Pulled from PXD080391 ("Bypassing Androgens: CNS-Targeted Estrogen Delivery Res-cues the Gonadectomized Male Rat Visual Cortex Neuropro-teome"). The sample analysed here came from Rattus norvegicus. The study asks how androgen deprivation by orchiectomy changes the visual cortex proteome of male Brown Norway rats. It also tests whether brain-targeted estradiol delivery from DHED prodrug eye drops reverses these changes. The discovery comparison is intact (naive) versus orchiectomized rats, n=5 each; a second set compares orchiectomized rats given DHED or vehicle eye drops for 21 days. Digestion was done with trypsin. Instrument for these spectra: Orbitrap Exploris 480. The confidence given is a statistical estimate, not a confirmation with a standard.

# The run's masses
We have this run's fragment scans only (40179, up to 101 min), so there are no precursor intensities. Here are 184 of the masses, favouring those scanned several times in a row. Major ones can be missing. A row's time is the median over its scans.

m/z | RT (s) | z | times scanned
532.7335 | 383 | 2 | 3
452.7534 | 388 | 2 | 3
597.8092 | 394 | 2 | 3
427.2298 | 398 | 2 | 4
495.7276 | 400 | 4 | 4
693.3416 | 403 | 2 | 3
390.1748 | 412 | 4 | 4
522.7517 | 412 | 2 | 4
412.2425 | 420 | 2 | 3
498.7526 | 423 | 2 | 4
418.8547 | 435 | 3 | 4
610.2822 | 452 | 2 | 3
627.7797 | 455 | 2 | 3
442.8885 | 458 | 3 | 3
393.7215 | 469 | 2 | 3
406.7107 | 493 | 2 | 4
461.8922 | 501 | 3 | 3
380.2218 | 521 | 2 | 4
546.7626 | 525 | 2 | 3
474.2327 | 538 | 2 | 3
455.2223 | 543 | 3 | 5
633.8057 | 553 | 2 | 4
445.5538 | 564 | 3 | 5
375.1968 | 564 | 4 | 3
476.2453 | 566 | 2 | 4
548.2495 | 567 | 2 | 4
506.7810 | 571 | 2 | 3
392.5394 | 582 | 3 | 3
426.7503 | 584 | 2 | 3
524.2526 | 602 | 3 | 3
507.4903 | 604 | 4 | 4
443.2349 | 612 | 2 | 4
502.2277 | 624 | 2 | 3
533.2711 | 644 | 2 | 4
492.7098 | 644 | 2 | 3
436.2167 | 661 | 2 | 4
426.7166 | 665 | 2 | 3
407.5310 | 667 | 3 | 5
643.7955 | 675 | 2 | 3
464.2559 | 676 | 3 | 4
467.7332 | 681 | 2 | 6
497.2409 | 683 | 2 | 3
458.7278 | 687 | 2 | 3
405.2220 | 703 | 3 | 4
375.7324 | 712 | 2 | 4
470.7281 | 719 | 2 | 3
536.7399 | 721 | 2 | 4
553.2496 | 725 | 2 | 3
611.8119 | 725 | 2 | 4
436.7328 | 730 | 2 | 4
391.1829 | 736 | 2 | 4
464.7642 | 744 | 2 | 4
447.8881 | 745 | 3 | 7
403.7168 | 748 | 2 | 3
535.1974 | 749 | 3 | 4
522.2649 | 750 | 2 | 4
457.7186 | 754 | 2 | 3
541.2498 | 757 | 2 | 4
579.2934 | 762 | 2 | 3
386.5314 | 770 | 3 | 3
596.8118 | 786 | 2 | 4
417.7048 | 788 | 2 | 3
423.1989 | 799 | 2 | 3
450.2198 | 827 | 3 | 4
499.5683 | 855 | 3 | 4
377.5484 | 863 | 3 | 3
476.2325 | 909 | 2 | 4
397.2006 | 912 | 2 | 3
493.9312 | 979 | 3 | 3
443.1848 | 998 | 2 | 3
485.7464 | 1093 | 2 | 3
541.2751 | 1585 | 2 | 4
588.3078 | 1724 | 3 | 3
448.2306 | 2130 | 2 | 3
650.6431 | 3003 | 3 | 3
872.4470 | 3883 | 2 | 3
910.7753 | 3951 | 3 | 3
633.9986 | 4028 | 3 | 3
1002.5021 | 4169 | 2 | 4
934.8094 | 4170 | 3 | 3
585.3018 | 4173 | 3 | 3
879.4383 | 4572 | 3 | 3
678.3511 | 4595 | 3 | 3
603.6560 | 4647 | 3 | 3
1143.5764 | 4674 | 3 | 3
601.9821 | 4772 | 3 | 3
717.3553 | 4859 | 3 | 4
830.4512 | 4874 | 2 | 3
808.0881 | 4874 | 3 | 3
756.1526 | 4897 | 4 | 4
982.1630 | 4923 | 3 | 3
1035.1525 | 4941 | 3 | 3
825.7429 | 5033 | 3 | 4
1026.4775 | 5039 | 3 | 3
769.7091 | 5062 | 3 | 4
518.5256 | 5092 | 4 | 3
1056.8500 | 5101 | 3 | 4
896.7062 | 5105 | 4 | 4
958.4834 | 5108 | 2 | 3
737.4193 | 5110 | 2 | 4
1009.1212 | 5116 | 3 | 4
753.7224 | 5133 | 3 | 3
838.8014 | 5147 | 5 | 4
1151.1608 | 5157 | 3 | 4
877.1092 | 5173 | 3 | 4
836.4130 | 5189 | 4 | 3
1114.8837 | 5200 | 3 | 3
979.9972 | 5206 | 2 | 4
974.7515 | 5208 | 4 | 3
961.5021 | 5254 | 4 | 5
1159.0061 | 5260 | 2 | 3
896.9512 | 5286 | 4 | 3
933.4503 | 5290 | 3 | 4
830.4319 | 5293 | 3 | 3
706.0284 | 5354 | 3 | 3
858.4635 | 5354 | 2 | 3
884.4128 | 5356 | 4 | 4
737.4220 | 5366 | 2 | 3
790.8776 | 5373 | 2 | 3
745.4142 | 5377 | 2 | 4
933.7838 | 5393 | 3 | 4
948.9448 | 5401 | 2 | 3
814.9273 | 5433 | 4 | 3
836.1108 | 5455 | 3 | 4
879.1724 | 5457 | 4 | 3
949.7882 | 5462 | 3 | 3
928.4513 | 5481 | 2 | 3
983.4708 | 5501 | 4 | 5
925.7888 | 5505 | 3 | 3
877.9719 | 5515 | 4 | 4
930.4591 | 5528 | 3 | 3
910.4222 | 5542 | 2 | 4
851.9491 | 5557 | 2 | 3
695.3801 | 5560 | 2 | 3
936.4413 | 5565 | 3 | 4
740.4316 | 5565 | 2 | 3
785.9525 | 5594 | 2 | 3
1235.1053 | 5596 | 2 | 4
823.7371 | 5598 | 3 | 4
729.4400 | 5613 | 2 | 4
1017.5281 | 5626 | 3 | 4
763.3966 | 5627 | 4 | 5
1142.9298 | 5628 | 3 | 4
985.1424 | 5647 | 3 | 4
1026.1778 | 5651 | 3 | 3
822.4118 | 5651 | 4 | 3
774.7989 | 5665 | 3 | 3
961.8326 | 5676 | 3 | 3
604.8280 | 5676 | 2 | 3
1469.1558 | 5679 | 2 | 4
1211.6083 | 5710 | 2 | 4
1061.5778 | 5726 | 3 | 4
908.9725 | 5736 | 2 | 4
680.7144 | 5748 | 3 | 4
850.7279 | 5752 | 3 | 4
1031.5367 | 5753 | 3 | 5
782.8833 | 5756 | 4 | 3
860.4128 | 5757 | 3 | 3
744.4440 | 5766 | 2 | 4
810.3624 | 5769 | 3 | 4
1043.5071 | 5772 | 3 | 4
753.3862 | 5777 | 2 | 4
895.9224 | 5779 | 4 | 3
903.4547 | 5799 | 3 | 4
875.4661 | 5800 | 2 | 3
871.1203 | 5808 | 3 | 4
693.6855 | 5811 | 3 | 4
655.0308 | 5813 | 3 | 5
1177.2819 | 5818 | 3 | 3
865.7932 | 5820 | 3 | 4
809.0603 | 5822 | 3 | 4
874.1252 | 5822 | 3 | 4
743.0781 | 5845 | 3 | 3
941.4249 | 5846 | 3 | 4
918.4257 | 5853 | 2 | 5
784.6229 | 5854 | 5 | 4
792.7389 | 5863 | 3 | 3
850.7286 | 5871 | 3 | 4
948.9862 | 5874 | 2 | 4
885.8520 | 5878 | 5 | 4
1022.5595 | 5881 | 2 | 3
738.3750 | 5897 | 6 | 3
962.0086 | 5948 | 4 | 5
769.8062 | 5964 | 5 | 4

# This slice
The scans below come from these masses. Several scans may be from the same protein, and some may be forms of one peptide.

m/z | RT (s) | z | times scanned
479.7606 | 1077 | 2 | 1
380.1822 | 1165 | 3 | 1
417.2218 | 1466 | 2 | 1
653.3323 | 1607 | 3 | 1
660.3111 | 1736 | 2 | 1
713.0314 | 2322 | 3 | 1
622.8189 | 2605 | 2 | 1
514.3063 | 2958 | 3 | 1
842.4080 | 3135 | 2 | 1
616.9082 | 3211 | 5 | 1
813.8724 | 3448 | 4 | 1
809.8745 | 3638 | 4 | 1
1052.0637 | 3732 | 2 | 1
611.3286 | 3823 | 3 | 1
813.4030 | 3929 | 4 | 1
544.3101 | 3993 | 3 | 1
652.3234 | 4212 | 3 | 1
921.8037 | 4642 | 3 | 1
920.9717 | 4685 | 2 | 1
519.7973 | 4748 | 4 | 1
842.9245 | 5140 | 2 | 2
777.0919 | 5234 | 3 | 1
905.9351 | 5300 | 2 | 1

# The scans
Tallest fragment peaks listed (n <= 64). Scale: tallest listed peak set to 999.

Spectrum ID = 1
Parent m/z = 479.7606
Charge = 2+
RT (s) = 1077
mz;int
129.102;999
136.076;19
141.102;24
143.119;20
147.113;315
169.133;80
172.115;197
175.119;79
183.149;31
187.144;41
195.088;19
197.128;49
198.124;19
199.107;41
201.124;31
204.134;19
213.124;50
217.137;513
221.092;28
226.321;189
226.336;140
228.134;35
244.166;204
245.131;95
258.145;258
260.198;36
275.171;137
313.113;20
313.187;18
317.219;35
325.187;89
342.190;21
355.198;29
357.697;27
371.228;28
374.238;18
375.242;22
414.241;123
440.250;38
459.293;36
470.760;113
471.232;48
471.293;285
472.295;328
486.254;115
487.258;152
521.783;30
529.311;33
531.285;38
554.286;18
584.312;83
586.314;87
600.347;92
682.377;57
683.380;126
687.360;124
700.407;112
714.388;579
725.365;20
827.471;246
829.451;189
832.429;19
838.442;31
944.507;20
Likeliest peptide: MLNAREPK
Match probability: 99%
Fragment assignments: 129.10 [y(1)-H2O], 147.11 [y(1)], 217.14 [a(2)], 244.17 [y(2)], 245.13 [b(2)], 342.19 [internal-NAR], 355.20 [y(3)-H2O], 357.70 [y(6)²⁺], 414.24 [y(7)²⁺], 470.76 [precursor-H2O²⁺], 471.23 [internal-NARE], 529.31 [y(4)], 586.31 [b(5)], 600.35 [y(5)], 714.39 [y(6)], 827.47 [y(7)]

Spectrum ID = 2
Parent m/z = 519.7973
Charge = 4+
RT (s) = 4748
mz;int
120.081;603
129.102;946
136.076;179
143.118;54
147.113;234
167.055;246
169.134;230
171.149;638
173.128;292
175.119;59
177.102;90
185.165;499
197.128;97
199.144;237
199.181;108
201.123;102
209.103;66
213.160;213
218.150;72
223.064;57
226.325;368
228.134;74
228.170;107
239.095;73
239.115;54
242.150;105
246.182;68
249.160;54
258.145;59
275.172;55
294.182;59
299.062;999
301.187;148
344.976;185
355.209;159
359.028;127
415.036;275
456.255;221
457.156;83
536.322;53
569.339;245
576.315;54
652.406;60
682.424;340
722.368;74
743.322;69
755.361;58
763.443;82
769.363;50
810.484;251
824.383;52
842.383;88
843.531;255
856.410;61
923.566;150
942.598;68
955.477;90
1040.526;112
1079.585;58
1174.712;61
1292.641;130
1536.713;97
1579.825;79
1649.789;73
Likeliest peptide: VVVKAPDEDSLIQLLTHAK
Match probability: 99%
Fragment assignments: 129.10 [y(1)-H2O], 147.11 [y(1)], 171.15 [a(2)], 199.14 [b(2)], 201.12 [y(2)-NH3], 218.15 [y(2)], 355.21 [y(3)], 456.26 [y(4)], 457.16 [internal-PDED], 569.34 [y(5)], 682.42 [y(6)], 810.48 [y(7)], 923.57 [y(8)], 1040.53 [b(10)], 1579.83 [y(14)]

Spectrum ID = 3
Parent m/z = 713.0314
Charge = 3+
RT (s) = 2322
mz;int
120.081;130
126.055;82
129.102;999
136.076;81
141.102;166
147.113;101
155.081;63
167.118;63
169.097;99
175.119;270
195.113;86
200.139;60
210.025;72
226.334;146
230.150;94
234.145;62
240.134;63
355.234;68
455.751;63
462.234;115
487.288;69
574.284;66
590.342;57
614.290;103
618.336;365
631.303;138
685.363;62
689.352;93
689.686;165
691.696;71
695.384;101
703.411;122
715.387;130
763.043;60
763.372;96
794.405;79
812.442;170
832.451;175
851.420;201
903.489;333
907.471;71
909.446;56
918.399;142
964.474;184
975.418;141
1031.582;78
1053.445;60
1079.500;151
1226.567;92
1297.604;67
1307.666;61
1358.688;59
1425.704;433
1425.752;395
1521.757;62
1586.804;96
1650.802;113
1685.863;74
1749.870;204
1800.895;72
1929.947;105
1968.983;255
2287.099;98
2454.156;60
Likeliest peptide: ASTKVEVDM[Oxidation]EKAESLQVTR
Match probability: 99%
Fragment assignments: 175.12 [y(1)], 487.29 [b(5)], 689.35 [y(18)³⁺], 689.69 [y(18)³⁺+i], 691.70 [precursor-CH4SO³⁺], 703.41 [y(6)], 832.45 [y(7)], 903.49 [y(8)], 1031.58 [y(9)], 1307.67 [y(11)], 1358.69 [y(12)-CH4SO], 1521.76 [y(13)], 1586.80 [y(14)-CH4SO], 1650.80 [y(14)], 1685.86 [y(15)-CH4SO], 1749.87 [y(15)]

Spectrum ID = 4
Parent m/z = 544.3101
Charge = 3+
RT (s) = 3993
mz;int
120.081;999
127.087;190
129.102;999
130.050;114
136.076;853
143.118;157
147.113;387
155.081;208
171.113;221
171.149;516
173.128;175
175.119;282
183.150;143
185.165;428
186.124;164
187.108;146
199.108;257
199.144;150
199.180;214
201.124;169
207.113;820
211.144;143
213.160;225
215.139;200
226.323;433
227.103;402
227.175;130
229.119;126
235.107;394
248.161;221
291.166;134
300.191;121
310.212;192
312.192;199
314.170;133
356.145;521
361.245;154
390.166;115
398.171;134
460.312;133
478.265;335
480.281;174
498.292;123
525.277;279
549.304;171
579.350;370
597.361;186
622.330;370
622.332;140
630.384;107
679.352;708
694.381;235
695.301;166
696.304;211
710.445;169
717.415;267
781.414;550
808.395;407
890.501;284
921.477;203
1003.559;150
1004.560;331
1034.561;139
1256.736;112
Likeliest peptide: TPLVSVLLEGPPHSGK
Match probability: 99%
Fragment assignments: 129.10 [y(1)-H2O], 147.11 [y(1)], 171.11 [a(2)], 186.12 [y(2)-H2O], 187.11 [y(2)-NH3], 199.11 [b(2)], 291.17 [y(3)], 300.19 [internal-LVS], 310.21 [internal-PLV], 312.19 [b(3)], 480.28 [b(5)-H2O], 498.29 [b(5)], 525.28 [y(5)], 579.35 [b(6)-H2O], 597.36 [b(6)], 622.33 [y(6)], 679.35 [y(7)], 710.45 [b(7)], 808.40 [y(8)], 921.48 [y(9)], 1034.56 [y(10)]
Probable co-eluting peptide: SFYPEEVSSM[Oxidation]VLTK (3+), giving 235.11 [b(2)], 248.16 [y(2)], 361.25 [y(3)], 398.17 [b(3)], 460.31 [y(4)], 694.38 [y(6)], 781.41 [y(7)]

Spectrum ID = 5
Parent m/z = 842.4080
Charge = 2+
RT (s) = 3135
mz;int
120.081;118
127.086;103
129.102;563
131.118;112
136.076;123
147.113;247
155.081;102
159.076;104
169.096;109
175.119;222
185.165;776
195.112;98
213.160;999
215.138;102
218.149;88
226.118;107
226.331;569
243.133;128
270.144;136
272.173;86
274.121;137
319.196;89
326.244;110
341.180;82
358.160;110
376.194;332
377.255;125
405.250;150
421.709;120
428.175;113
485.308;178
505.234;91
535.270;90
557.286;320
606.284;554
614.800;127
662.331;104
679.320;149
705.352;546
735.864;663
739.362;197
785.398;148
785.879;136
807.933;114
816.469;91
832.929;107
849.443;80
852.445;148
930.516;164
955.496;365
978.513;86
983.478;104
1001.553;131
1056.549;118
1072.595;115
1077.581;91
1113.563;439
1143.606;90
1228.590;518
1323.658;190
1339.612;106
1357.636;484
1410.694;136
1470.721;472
Likeliest peptide: IC[Carbamidomethyl]SPDKMIGFSETAK
Match probability: 90%
Fragment assignments: 120.08 [F immonium], 129.10 [y(1)-H2O], 147.11 [y(1)], 218.15 [y(2)], 274.12 [b(2)], 319.20 [y(3)], 535.27 [y(5)], 662.33 [y(12)²⁺], 739.36 [y(7)], 852.45 [y(8)], 983.48 [y(9)], 1323.66 [y(12)], 1410.69 [y(13)]

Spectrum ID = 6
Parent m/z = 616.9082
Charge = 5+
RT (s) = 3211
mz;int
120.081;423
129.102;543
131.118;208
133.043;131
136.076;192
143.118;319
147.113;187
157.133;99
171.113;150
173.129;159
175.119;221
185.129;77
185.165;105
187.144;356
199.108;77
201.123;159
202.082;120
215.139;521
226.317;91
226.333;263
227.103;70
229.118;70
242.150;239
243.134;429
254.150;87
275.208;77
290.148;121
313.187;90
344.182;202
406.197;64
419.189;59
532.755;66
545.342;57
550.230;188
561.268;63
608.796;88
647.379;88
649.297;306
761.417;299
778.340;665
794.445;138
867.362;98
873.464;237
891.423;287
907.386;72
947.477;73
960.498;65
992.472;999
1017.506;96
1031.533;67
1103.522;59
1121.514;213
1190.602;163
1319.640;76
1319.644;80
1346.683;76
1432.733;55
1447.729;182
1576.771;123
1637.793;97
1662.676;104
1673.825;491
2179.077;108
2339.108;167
Likeliest peptide: LQAVESLC[Carbamidomethyl]SAQHSHVIESNDLSEEKIR at M+1
Match probability: 90%
Fragment assignments: 133.04 [C(cam) immonium], 175.12 [y(1)], 242.15 [b(2)], 313.19 [b(3)], 545.34 [y(4)], 761.42 [y(6)], 1103.52 [b(20)²⁺], 1190.60 [y(10)], 1319.64 [y(11)], 1432.73 [y(12)], 2179.08 [y(19)], 2339.11 [y(20)]

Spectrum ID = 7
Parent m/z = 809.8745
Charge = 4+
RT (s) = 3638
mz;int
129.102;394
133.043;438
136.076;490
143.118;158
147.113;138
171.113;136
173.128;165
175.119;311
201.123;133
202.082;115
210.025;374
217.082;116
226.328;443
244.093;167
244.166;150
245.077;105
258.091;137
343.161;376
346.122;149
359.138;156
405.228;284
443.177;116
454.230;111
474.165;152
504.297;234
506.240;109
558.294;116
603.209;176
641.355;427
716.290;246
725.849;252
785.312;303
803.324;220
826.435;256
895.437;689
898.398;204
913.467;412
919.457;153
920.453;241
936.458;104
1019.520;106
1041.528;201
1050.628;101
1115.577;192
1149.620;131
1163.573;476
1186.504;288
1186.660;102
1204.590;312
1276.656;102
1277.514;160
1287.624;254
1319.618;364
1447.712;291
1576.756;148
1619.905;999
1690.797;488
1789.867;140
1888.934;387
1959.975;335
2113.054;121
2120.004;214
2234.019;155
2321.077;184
Likeliest peptide: C[Carbamidomethyl]PTDELSLSNC[Carbamidomethyl]AVVNEKDYQSGQHVMVR
Match probability: 99%
Fragment assignments: 133.04 [a(1)], 136.08 [Y immonium], 143.12 [internal-AV-CO], 171.11 [internal-AV], 173.13 [internal-LS-CO], 175.12 [y(1)], 201.12 [internal-LS], 202.08 [internal-SN], 217.08 [internal-TD], 244.09 [internal-NE], 245.08 [internal-DE], 258.09 [b(2)], 343.16 [internal-VNE], 346.12 [internal-TDE], 359.14 [b(3)], 405.23 [y(3)], 443.18 [internal-PTDE], 474.17 [b(4)], 504.30 [y(4)], 603.21 [b(5)], 641.36 [y(5)], 716.29 [b(6)], 785.31 [b(7)-H2O], 803.32 [b(7)], 826.44 [y(7)], 895.44 [y(15)²⁺], 898.40 [b(8)-H2O], 913.47 [y(8)], 936.46 [y(16)-NH3²⁺], 1041.53 [y(9)], 1204.59 [y(10)], 1277.51 [b(11)], 1319.62 [y(11)], 1447.71 [y(12)], 1576.76 [y(13)], 1690.80 [y(14)], 1789.87 [y(15)], 1888.93 [y(16)], 1959.98 [y(17)], 2120.00 [y(18)], 2321.08 [y(20)]

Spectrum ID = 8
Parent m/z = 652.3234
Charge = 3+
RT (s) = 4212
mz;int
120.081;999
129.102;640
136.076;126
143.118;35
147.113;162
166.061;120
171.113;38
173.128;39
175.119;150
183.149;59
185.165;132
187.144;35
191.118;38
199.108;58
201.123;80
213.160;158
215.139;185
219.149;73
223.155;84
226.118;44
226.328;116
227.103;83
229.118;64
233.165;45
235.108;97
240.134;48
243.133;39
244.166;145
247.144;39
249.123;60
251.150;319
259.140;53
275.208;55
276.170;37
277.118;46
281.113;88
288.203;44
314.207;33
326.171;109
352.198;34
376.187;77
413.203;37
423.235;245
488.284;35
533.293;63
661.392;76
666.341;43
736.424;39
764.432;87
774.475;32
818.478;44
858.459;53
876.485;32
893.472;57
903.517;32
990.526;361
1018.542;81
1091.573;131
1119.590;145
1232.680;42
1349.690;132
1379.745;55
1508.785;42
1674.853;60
Likeliest peptide: KFLALM[Oxidation]REEGASPLDFD
Match probability: 60%
Fragment assignments: 120.08 [F immonium], 259.14 [b(2)-NH3], 276.17 [b(2)], 281.11 [y(2)], 326.17 [internal-PLD], 352.20 [b(6)-NH3²⁺], 376.19 [internal-LDF], 413.20 [internal-SPLD], 666.34 [b(12)-H2O²⁺], 1349.69 [b(12)], 1674.85 [b(15)]

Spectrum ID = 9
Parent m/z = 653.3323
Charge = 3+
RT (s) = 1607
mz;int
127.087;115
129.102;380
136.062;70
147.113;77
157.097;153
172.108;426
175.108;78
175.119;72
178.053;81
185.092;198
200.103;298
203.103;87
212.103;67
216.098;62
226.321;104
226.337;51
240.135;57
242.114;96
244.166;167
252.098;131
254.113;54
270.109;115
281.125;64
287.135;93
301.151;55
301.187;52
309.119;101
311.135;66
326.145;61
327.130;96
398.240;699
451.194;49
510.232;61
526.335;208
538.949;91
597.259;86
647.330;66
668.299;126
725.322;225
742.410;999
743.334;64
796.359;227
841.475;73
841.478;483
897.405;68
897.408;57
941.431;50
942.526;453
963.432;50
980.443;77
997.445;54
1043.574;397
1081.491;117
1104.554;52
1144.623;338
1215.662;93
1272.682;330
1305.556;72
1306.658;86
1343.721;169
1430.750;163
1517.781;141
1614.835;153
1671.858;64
Likeliest peptide: QASGPSSAGATTTVSEKPGPK
Match probability: 99%
Fragment assignments: 129.10 [y(1)-H2O], 147.11 [y(1)], 157.10 [internal-PS-CO], 172.11 [a(2)], 175.11 [internal-TT-CO], 185.09 [internal-PS], 200.10 [b(2)], 203.10 [internal-TT], 216.10 [internal-ASG], 242.11 [internal-SGP], 244.17 [y(2)], 270.11 [b(3)-NH3], 287.14 [b(3)], 301.15 [internal-AGAT], 301.19 [y(3)], 326.15 [b(4)-H2O], 327.13 [b(4)-NH3], 398.24 [y(4)], 510.23 [b(6)-H2O], 526.34 [y(5)], 597.26 [b(7)-H2O], 647.33 [precursor-H2O³⁺], 668.30 [b(8)-H2O], 725.32 [b(9)-H2O], 742.41 [y(7)], 743.33 [b(9)], 796.36 [b(10)-H2O], 841.48 [y(8)], 897.41 [b(11)-H2O], 942.53 [y(9)], 1043.57 [y(10)], 1144.62 [y(11)], 1215.66 [y(12)], 1272.68 [y(13)], 1343.72 [y(14)], 1430.75 [y(15)], 1517.78 [y(16)], 1614.84 [y(17)], 1671.86 [y(18)]

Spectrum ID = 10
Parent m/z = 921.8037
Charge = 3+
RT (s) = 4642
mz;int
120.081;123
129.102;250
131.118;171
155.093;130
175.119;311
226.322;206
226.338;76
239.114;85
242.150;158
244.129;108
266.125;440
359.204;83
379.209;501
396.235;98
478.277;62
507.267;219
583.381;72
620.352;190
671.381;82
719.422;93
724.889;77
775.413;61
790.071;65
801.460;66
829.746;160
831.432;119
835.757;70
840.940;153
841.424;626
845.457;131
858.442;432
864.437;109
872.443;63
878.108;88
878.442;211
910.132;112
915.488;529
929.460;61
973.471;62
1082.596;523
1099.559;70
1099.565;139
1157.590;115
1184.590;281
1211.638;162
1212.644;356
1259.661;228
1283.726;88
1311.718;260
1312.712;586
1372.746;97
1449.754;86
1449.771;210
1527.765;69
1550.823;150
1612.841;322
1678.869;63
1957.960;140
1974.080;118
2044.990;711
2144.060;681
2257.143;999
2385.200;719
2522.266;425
Likeliest peptide: LQHQLVSTEDALRDALDQAQQVER
Match probability: 99%
Fragment assignments: 175.12 [y(1)], 242.15 [b(2)], 266.13 [internal-QH], 379.21 [b(3)], 478.28 [internal-HQLV], 507.27 [b(4)], 620.35 [b(5)], 719.42 [b(6)], 841.42 [y(7)-NH3], 858.44 [y(7)], 864.44 [y(15)²⁺], 973.47 [y(8)], 1157.59 [y(10)], 1184.59 [y(21)-NH3²⁺], 1612.84 [y(14)], 1957.96 [y(17)], 2044.99 [y(18)], 2144.06 [y(19)], 2257.14 [y(20)], 2385.20 [y(21)], 2522.27 [y(22)]
Probable co-eluting peptide: LDLERETIELVHTEPTNVAQLPSR (3+), giving 359.20 [y(3)], 671.38 [y(6)], 1082.60 [y(10)], 1099.57 [b(9)], 1211.64 [y(11)], 1212.64 [b(10)], 1311.72 [b(11)], 1449.75 [y(13)], 1678.87 [b(14)]

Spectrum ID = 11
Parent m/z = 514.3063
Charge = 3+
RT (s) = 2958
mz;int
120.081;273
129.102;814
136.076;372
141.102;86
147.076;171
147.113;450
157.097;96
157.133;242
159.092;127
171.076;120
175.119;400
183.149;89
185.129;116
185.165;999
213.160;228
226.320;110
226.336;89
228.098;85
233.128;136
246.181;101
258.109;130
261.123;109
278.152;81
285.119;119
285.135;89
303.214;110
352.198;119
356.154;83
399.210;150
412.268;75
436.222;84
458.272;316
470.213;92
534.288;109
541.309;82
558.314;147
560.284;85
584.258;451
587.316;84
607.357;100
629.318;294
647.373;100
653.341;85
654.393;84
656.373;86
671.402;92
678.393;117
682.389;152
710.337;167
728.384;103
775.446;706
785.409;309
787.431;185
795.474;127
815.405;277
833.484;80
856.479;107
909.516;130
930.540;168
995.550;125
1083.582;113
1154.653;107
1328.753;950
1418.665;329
Likeliest peptide: VIPLRESVLNSSVK
Match probability: 99%
Fragment assignments: 129.10 [y(1)-H2O], 147.11 [y(1)], 185.17 [a(2)], 213.16 [b(2)], 246.18 [y(2)], 534.29 [y(5)], 647.37 [y(6)], 656.37 [y(12)-NH3²⁺], 682.39 [internal-PLRESV], 795.47 [b(7)], 1328.75 [y(12)]
Probable co-eluting peptide: HFANNPSPAALTFR (3+), giving 175.12 [y(1)], 285.14 [b(2)], 470.21 [b(4)], 584.26 [b(5)], 607.36 [y(5)], 678.39 [y(6)], 775.45 [y(7)]

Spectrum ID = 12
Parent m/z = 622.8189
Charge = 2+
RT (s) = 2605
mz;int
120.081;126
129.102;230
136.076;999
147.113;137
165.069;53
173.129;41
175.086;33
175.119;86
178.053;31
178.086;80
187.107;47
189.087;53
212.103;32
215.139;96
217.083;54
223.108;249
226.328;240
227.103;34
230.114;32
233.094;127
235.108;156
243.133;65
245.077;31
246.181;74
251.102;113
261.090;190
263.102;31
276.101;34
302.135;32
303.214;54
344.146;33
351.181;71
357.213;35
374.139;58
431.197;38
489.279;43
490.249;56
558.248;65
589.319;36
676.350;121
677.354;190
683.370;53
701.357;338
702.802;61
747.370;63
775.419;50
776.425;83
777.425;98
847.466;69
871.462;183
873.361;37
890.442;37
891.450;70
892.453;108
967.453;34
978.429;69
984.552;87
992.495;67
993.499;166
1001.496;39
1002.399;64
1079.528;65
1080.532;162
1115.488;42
Likeliest peptide: MEIGLPDEKGR
Match probability: 99%
Fragment assignments: 175.12 [y(1)], 233.09 [a(2)], 261.09 [b(2)], 351.18 [y(6)²⁺], 431.20 [b(4)], 489.28 [y(4)], 701.36 [y(6)], 871.46 [y(8)], 984.55 [y(9)]
Probable co-eluting peptide: YSTDVSVDEVK (2+), giving 147.11 [y(1)], 246.18 [y(2)], 251.10 [b(2)], 490.25 [y(4)], 589.32 [y(5)], 676.35 [y(6)], 775.42 [y(7)], 890.44 [y(8)]

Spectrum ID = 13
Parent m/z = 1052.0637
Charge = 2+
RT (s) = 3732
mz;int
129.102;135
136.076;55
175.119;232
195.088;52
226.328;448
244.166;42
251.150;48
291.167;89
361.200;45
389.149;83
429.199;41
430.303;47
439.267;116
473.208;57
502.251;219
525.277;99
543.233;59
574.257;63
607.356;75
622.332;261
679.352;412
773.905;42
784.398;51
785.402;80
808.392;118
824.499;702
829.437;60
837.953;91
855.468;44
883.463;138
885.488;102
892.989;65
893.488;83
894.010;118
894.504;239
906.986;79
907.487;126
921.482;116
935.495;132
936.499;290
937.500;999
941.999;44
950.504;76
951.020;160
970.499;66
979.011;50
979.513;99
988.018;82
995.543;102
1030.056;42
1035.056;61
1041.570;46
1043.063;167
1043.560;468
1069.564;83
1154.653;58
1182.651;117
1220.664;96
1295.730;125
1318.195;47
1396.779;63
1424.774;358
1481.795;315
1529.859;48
Against scan 4, this peptide measures about 472.20 Da heavier. Recurring here: that scan's y(3), y(5), y(6), y(7), y(8) and y(9). Moved by the same mass: scan 4's b(3) to 784.40 (b(7) here), b(5) to 970.50 (b(9) here), b(6) to 1069.56 (b(10) here), b(7) to 1182.65 (b(11) here).
Likeliest peptide: NSDRTPLVSVLLEGPPHSGK
Match probability: 99%
Fragment assignments: 129.10 [y(1)-H2O], 291.17 [y(3)], 473.21 [b(4)], 525.28 [y(5)], 574.26 [b(5)], 622.33 [y(6)], 679.35 [y(7)], 784.40 [b(7)], 808.39 [y(8)], 855.47 [a(8)], 883.46 [b(8)], 885.49 [y(17)-NH3²⁺], 894.01 [y(17)²⁺], 894.50 [y(17)²⁺+i], 906.99 [b(17)²⁺], 907.49 [b(17)²⁺+i], 921.48 [y(9)], 950.50 [b(18)²⁺], 970.50 [b(9)], 979.01 [b(19)²⁺], 979.51 [b(19)²⁺+i], 1041.57 [a(10)], 1043.06 [precursor-H2O²⁺], 1043.56 [precursor-NH3²⁺], 1069.56 [b(10)], 1154.65 [a(11)], 1182.65 [b(11)], 1220.66 [y(12)], 1295.73 [b(12)], 1396.78 [a(13)], 1424.77 [b(13)], 1481.80 [b(14)], 1529.86 [y(15)]

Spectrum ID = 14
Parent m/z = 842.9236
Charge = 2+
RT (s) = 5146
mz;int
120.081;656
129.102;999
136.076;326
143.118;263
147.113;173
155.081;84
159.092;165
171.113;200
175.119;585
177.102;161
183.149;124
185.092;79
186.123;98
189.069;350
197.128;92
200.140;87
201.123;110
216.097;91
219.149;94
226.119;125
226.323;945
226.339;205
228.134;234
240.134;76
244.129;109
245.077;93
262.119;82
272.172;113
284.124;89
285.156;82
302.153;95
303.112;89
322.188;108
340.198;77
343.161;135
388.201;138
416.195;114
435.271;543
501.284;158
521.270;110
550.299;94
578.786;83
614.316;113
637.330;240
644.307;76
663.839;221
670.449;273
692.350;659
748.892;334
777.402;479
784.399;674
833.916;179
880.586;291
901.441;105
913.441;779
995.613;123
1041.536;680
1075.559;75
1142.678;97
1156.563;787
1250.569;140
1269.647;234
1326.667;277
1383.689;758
Likeliest peptide: MGIGGLDKEFSDIFR
Match probability: 99%
Fragment assignments: 120.08 [F immonium], 175.12 [y(1)], 189.07 [b(2)], 228.13 [internal-GIG], 244.13 [internal-DK], 285.16 [internal-GIGG], 302.15 [b(3)], 322.19 [y(2)], 343.16 [internal-GGLD], 388.20 [a(5)], 416.20 [b(5)], 435.27 [y(3)], 521.27 [y(8)²⁺], 550.30 [y(4)], 578.79 [y(9)²⁺], 637.33 [y(5)], 644.31 [b(7)], 663.84 [y(11)²⁺], 692.35 [y(12)²⁺], 748.89 [y(13)²⁺], 777.40 [y(14)²⁺], 784.40 [y(6)], 833.92 [precursor-H2O²⁺], 901.44 [b(9)], 913.44 [y(7)], 1041.54 [y(8)], 1156.56 [y(9)], 1250.57 [b(12)], 1269.65 [y(10)], 1326.67 [y(11)], 1383.69 [y(12)]
Probable co-eluting peptide: VAEDEFDPIPVLITK (2+), giving 147.11 [y(1)], 171.11 [b(2)], 670.45 [y(6)], 880.59 [y(8)], 995.61 [y(9)], 1142.68 [y(10)]

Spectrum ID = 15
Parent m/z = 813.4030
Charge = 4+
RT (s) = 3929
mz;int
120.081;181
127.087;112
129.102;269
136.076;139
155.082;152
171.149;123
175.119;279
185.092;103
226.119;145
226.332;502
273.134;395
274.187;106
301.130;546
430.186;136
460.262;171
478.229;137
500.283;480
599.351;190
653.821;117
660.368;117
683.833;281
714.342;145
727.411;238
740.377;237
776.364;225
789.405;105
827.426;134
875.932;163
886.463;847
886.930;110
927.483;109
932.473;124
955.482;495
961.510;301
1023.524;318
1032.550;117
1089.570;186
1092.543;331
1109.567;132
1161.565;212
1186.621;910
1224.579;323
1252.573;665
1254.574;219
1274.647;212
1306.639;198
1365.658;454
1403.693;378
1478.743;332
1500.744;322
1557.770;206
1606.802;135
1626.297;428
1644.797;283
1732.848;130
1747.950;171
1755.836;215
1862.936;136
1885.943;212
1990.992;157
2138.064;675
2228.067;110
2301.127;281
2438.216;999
Likeliest peptide: RGEIEELQHC[Carbamidomethyl]LLQSGPPPADHPEAAETLR
Match probability: 99%
Fragment assignments: 127.09 [internal-GP-CO], 155.08 [internal-GP], 175.12 [y(1)], 478.23 [internal-PPPAD], 500.28 [y(4)-H2O], 653.82 [y(12)²⁺], 660.37 [y(6)], 714.34 [b(6)], 789.41 [y(7)], 827.43 [b(7)], 875.93 [b(15)²⁺], 886.46 [y(8)], 886.93 [y(17)²⁺], 955.48 [b(8)], 1023.52 [y(9)], 1092.54 [b(9)], 1224.58 [a(10)], 1252.57 [b(10)], 1306.64 [y(12)], 1365.66 [b(11)], 1403.69 [y(13)], 1478.74 [b(12)], 1500.74 [y(14)], 1557.77 [y(15)], 1606.80 [b(13)], 1644.80 [y(16)], 1732.85 [b(15)-H2O], 1755.84 [y(17)-NH3], 1885.94 [y(18)], 2228.07 [b(20)]

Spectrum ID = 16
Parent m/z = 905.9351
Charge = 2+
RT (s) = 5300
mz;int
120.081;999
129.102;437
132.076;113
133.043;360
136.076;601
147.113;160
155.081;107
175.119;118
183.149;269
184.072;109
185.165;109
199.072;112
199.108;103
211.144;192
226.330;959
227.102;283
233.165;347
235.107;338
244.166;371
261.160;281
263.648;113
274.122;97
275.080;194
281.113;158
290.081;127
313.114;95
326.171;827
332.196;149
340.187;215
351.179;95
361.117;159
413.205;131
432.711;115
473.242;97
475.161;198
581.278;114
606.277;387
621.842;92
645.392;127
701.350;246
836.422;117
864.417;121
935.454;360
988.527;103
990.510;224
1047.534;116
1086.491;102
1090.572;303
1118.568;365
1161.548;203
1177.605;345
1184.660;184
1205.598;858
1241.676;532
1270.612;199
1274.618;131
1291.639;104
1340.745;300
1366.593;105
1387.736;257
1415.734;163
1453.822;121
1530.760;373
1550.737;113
Likeliest peptide: FLALMREEGASPLDFD
Match probability: 99%
Fragment assignments: 120.08 [F immonium], 233.17 [a(2)], 261.16 [b(2)], 281.11 [y(2)], 326.17 [internal-PLD], 332.20 [b(3)], 413.21 [internal-SPLD], 473.24 [internal-PLDF], 606.28 [y(5)], 990.51 [b(8)], 1047.53 [b(9)], 1090.57 [a(10)], 1118.57 [b(10)], 1177.61 [a(11)], 1205.60 [b(11)], 1366.59 [y(12)], 1387.74 [a(13)], 1415.73 [b(13)], 1530.76 [b(14)]
Probable co-eluting peptide: GGC[Carbamidomethyl]EAIVDTGTSLLVGPVDEVKELQK (3+), giving 147.11 [y(1)], 275.08 [b(3)], 475.16 [b(5)], 645.39 [y(5)], 988.53 [y(8)], 1241.68 [y(11)], 1340.75 [y(12)], 1453.82 [y(13)]

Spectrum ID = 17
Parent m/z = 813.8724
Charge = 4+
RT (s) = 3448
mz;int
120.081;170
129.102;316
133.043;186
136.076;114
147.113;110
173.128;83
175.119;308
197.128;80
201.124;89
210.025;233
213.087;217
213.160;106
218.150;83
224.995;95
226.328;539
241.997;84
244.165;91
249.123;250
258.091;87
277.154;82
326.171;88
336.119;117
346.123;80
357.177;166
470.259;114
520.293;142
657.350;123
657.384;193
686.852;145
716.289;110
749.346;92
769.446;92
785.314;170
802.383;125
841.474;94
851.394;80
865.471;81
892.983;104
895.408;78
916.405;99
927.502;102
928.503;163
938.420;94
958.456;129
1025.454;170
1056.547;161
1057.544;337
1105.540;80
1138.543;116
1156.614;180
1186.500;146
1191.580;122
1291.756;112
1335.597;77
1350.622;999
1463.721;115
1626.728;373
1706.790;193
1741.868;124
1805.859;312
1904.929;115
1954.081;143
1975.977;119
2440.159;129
Against scan 7, this peptide measures about 15.99 Da heavier. Shared peaks include that scan's b(2), b(6) and y(1). Shifted by that mass: that scan's y(4) to 520.29, y(5) to 657.35, y(11) to 1335.60, y(12) to 1463.72, y(14) to 1706.79.
Likeliest peptide: C[Carbamidomethyl]PTDELSLSNC[Carbamidomethyl]AVVNEKDYQSGQHVM[Oxidation]VR
Match probability: 90%
Fragment assignments: 133.04 [a(1)], 136.08 [Y immonium], 175.12 [y(1)], 258.09 [b(2)], 346.12 [internal-TDE], 520.29 [y(4)], 657.35 [y(5)], 716.29 [b(6)], 785.31 [b(7)-H2O], 916.41 [b(8)], 1335.60 [y(11)], 1463.72 [y(12)], 1706.79 [y(14)], 1741.87 [y(15)-CH4SO], 1805.86 [y(15)], 1904.93 [y(16)], 1975.98 [y(17)]

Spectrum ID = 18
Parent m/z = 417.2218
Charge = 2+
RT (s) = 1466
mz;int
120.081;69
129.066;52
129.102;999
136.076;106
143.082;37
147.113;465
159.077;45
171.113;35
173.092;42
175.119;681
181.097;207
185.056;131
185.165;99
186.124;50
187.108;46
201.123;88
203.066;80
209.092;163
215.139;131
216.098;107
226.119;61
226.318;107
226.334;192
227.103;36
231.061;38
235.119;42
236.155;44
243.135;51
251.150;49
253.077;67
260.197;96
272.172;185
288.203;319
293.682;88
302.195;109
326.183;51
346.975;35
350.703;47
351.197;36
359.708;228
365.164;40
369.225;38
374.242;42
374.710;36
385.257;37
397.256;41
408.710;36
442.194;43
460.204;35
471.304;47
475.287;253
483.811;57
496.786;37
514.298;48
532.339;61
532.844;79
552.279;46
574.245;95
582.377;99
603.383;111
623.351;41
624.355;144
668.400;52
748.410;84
Likeliest peptide: KDDTLGGK
Match probability: 90%
Fragment assignments: 129.10 [y(1)-H2O], 147.11 [y(1)], 186.12 [y(2)-H2O], 187.11 [y(2)-NH3], 226.12 [b(2)-H2O], 227.10 [b(2)-NH3], 374.24 [y(4)], 408.71 [precursor-NH3²⁺], 442.19 [b(4)-H2O], 460.20 [b(4)], 475.29 [y(5)]

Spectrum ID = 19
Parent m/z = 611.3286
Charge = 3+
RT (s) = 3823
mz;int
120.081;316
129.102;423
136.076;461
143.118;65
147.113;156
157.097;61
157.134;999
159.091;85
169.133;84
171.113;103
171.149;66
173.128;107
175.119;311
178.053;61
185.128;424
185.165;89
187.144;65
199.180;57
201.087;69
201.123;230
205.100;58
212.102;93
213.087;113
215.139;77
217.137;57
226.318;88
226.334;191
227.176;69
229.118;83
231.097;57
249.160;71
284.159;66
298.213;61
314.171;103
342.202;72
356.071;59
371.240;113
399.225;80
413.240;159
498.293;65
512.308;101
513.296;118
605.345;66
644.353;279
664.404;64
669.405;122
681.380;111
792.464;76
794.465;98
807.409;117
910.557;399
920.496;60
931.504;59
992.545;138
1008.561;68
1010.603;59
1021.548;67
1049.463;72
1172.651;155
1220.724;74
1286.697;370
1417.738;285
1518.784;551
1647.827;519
Likeliest peptide: not identified

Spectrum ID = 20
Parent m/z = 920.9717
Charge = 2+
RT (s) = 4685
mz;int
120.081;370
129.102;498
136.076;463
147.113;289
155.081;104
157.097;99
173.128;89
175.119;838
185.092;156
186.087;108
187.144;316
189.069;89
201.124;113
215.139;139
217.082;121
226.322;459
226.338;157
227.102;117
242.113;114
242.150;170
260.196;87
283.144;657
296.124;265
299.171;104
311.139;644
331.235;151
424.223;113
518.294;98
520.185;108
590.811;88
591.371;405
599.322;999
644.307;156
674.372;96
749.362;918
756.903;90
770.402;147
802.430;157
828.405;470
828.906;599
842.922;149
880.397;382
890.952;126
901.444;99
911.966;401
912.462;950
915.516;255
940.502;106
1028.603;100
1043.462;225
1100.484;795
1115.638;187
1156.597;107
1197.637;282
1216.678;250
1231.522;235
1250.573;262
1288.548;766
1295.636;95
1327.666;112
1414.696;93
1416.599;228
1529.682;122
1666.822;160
Compared with scan 14, this peptide measures about 156.10 Da heavier. Shared peaks include that scan's b(2), b(7), b(9), b(12) and y(1). Moved by the same mass, divided by the ion's charge: scan 14's y(3) to 591.37 (y(4) here), y(6) to 940.50 (y(7) here), y(8) to 1197.64 (y(9) here), y(8)²⁺ to 599.32 (y(9)²⁺ here), y(12)²⁺ to 770.40 (y(13)²⁺ here).
Likeliest peptide: MGIGGLDKEFSDIFRR
Match probability: 90%
Fragment assignments: 120.08 [F immonium], 175.12 [y(1)], 189.07 [b(2)], 590.81 [y(9)-NH3²⁺], 591.37 [y(4)], 599.32 [y(9)²⁺], 644.31 [b(7)], 770.40 [y(13)²⁺], 901.44 [b(9)], 911.97 [precursor-H2O²⁺], 912.46 [precursor-NH3²⁺], 940.50 [y(7)], 1197.64 [y(9)], 1250.57 [b(12)], 1295.64 [y(10)-NH3], 1666.82 [b(15)]
Probable co-eluting peptide: YFLQGMGYMPSASMTR (2+), giving 311.14 [b(2)], 424.22 [b(3)], 749.36 [y(7)], 880.40 [y(8)], 1043.46 [y(9)], 1100.48 [y(10)], 1231.52 [y(11)], 1288.55 [y(12)], 1416.60 [y(13)], 1529.68 [y(14)]

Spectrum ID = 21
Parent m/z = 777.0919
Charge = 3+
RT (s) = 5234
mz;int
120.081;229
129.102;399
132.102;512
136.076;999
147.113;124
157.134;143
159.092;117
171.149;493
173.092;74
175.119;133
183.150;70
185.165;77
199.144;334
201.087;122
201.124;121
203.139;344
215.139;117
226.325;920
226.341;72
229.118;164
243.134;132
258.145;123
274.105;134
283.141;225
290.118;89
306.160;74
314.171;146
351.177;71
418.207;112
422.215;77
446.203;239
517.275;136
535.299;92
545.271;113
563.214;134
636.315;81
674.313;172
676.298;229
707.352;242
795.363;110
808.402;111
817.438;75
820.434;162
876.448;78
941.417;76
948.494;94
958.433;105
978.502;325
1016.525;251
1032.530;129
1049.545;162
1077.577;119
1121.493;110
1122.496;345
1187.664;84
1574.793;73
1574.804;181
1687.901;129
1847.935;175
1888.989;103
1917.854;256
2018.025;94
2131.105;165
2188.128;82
Likeliest peptide: VVLEAADETTLKELAETLQQK
Match probability: 90%
Fragment assignments: 129.10 [y(1)-H2O], 147.11 [y(1)], 171.15 [a(2)], 199.14 [b(2)], 258.15 [y(2)-NH3], 817.44 [y(7)], 1187.66 [y(10)], 1888.99 [y(17)], 2018.03 [y(18)], 2131.11 [y(19)]
Probable co-eluting peptide: TGDTGMLPANYVEAI (2+), giving 132.10 [y(1)], 203.14 [y(2)], 274.11 [b(3)], 563.21 [b(6)], 676.30 [b(7)], 876.45 [y(8)], 958.43 [b(10)], 1121.49 [b(11)]

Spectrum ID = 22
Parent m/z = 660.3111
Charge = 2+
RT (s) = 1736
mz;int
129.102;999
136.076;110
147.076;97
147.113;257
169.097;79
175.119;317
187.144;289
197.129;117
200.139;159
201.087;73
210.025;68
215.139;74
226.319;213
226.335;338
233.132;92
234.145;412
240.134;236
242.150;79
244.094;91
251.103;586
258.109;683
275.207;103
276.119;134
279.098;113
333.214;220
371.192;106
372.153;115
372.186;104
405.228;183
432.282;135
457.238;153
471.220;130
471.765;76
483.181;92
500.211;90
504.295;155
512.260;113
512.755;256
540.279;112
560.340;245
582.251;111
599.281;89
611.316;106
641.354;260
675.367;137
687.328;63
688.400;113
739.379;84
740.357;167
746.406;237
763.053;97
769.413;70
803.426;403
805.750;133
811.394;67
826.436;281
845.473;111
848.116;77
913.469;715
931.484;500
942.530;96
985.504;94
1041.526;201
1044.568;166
Compared with scan 7, this peptide measures about 1916.86 Da lighter. The peaks in common include that scan's y(1), y(3), y(4), y(5), y(7), y(8) and y(9).
Likeliest peptide: DYQSGQHVMVR
Match probability: 99%
Fragment assignments: 136.08 [Y immonium], 175.12 [y(1)], 251.10 [a(2)], 279.10 [b(2)], 405.23 [y(3)], 457.24 [y(8)²⁺], 504.30 [y(4)], 512.26 [y(9)-H2O²⁺], 512.76 [y(9)-NH3²⁺], 641.35 [y(5)], 769.41 [y(6)], 826.44 [y(7)], 913.47 [y(8)], 1041.53 [y(9)]
Probable co-eluting peptide: SSTIQDQQVVSK (2+), giving 147.11 [y(1)], 234.15 [y(2)], 276.12 [b(3)], 333.21 [y(3)], 432.28 [y(4)], 560.34 [y(5)], 688.40 [y(6)], 803.43 [y(7)], 931.48 [y(8)], 1044.57 [y(9)]

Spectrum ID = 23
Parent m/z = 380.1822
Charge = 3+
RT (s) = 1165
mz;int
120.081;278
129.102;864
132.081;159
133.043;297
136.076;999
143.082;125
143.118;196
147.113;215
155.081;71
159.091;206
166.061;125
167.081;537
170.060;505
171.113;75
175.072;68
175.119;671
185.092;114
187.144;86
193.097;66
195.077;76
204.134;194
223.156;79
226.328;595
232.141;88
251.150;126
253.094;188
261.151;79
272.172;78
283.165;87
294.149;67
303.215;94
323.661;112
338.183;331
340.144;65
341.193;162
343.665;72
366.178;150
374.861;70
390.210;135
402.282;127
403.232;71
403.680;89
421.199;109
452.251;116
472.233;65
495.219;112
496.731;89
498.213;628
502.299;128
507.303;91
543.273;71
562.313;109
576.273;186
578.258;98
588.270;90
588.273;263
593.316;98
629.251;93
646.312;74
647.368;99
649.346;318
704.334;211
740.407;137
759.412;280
Likeliest peptide: HDLETAMHGK
Match probability: 90%
Fragment assignments: 129.10 [y(1)-H2O], 147.11 [y(1)], 204.13 [y(2)], 253.09 [b(2)], 338.18 [a(3)], 341.19 [y(3)], 366.18 [b(3)], 472.23 [y(4)], 495.22 [b(4)], 543.27 [y(5)], 578.26 [b(5)-H2O]

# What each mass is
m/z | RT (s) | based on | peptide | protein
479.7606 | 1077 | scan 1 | MLNAREPK | Nsf
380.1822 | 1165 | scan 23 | HDLETAMHGK | Clip2
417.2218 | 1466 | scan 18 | KDDTLGGK | Chd2
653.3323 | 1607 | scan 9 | QASGPSSAGATTTVSEKPGPK | Clip2
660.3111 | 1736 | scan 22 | DYQSGQHVMVR | Nsf
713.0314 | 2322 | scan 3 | ASTKVEVDM[Oxidation]EKAESLQVTR | Nsf
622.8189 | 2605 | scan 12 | MEIGLPDEKGR | Nsf
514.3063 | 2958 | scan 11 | VIPLRESVLNSSVK | Clip2
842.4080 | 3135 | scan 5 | IC[Carbamidomethyl]SPDKMIGFSETAK | Nsf
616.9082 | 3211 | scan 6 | LQAVESLC[Carbamidomethyl]SAQHSHVIESNDLSEEKIR at M+1 | Clip2
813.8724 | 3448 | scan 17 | C[Carbamidomethyl]PTDELSLSNC[Carbamidomethyl]AVVNEKDYQSGQHVM[Oxidation]VR | Nsf
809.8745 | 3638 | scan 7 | C[Carbamidomethyl]PTDELSLSNC[Carbamidomethyl]AVVNEKDYQSGQHVMVR | Nsf
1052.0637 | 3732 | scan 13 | NSDRTPLVSVLLEGPPHSGK | Nsf
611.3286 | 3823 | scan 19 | no label | -
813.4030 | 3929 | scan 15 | RGEIEELQHC[Carbamidomethyl]LLQSGPPPADHPEAAETLR | Clip2
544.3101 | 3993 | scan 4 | TPLVSVLLEGPPHSGK | Nsf
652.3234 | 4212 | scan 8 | KFLALM[Oxidation]REEGASPLDFD (uncertain) | Nsf, if the peptide is right
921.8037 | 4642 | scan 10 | LQHQLVSTEDALRDALDQAQQVER | a variant or close relative of Clip2
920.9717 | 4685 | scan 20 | MGIGGLDKEFSDIFRR | Nsf
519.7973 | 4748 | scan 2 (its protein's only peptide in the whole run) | VVVKAPDEDSLIQLLTHAK | Ptrh2 (rests on one peptide)
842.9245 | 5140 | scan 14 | MGIGGLDKEFSDIFR | Nsf
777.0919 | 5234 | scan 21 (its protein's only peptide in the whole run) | VVLEAADETTLKELAETLQQK | Ptrhd1 (rests on one peptide)
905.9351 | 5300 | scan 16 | FLALMREEGASPLDFD | Nsf

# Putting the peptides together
- Scans 1, 3, 4, 5, 7, 12, 13, 14, 16, 17, 20 and 22: 11 peptides of Vesicle-fusing ATPase (Nsf, Q9QUL6). These scans cover residues 11-38, 218-233, 276-283, 393-403, 459-477, 530-549, 567-581 and 729-744 of its 744 residues. Scan 8 may belong here too.
- Scans 6, 9, 10, 11, 15 and 23: 6 peptides of CAP-Gly domain-containing linker protein 2 (Clip2, O55156) or of its close relatives.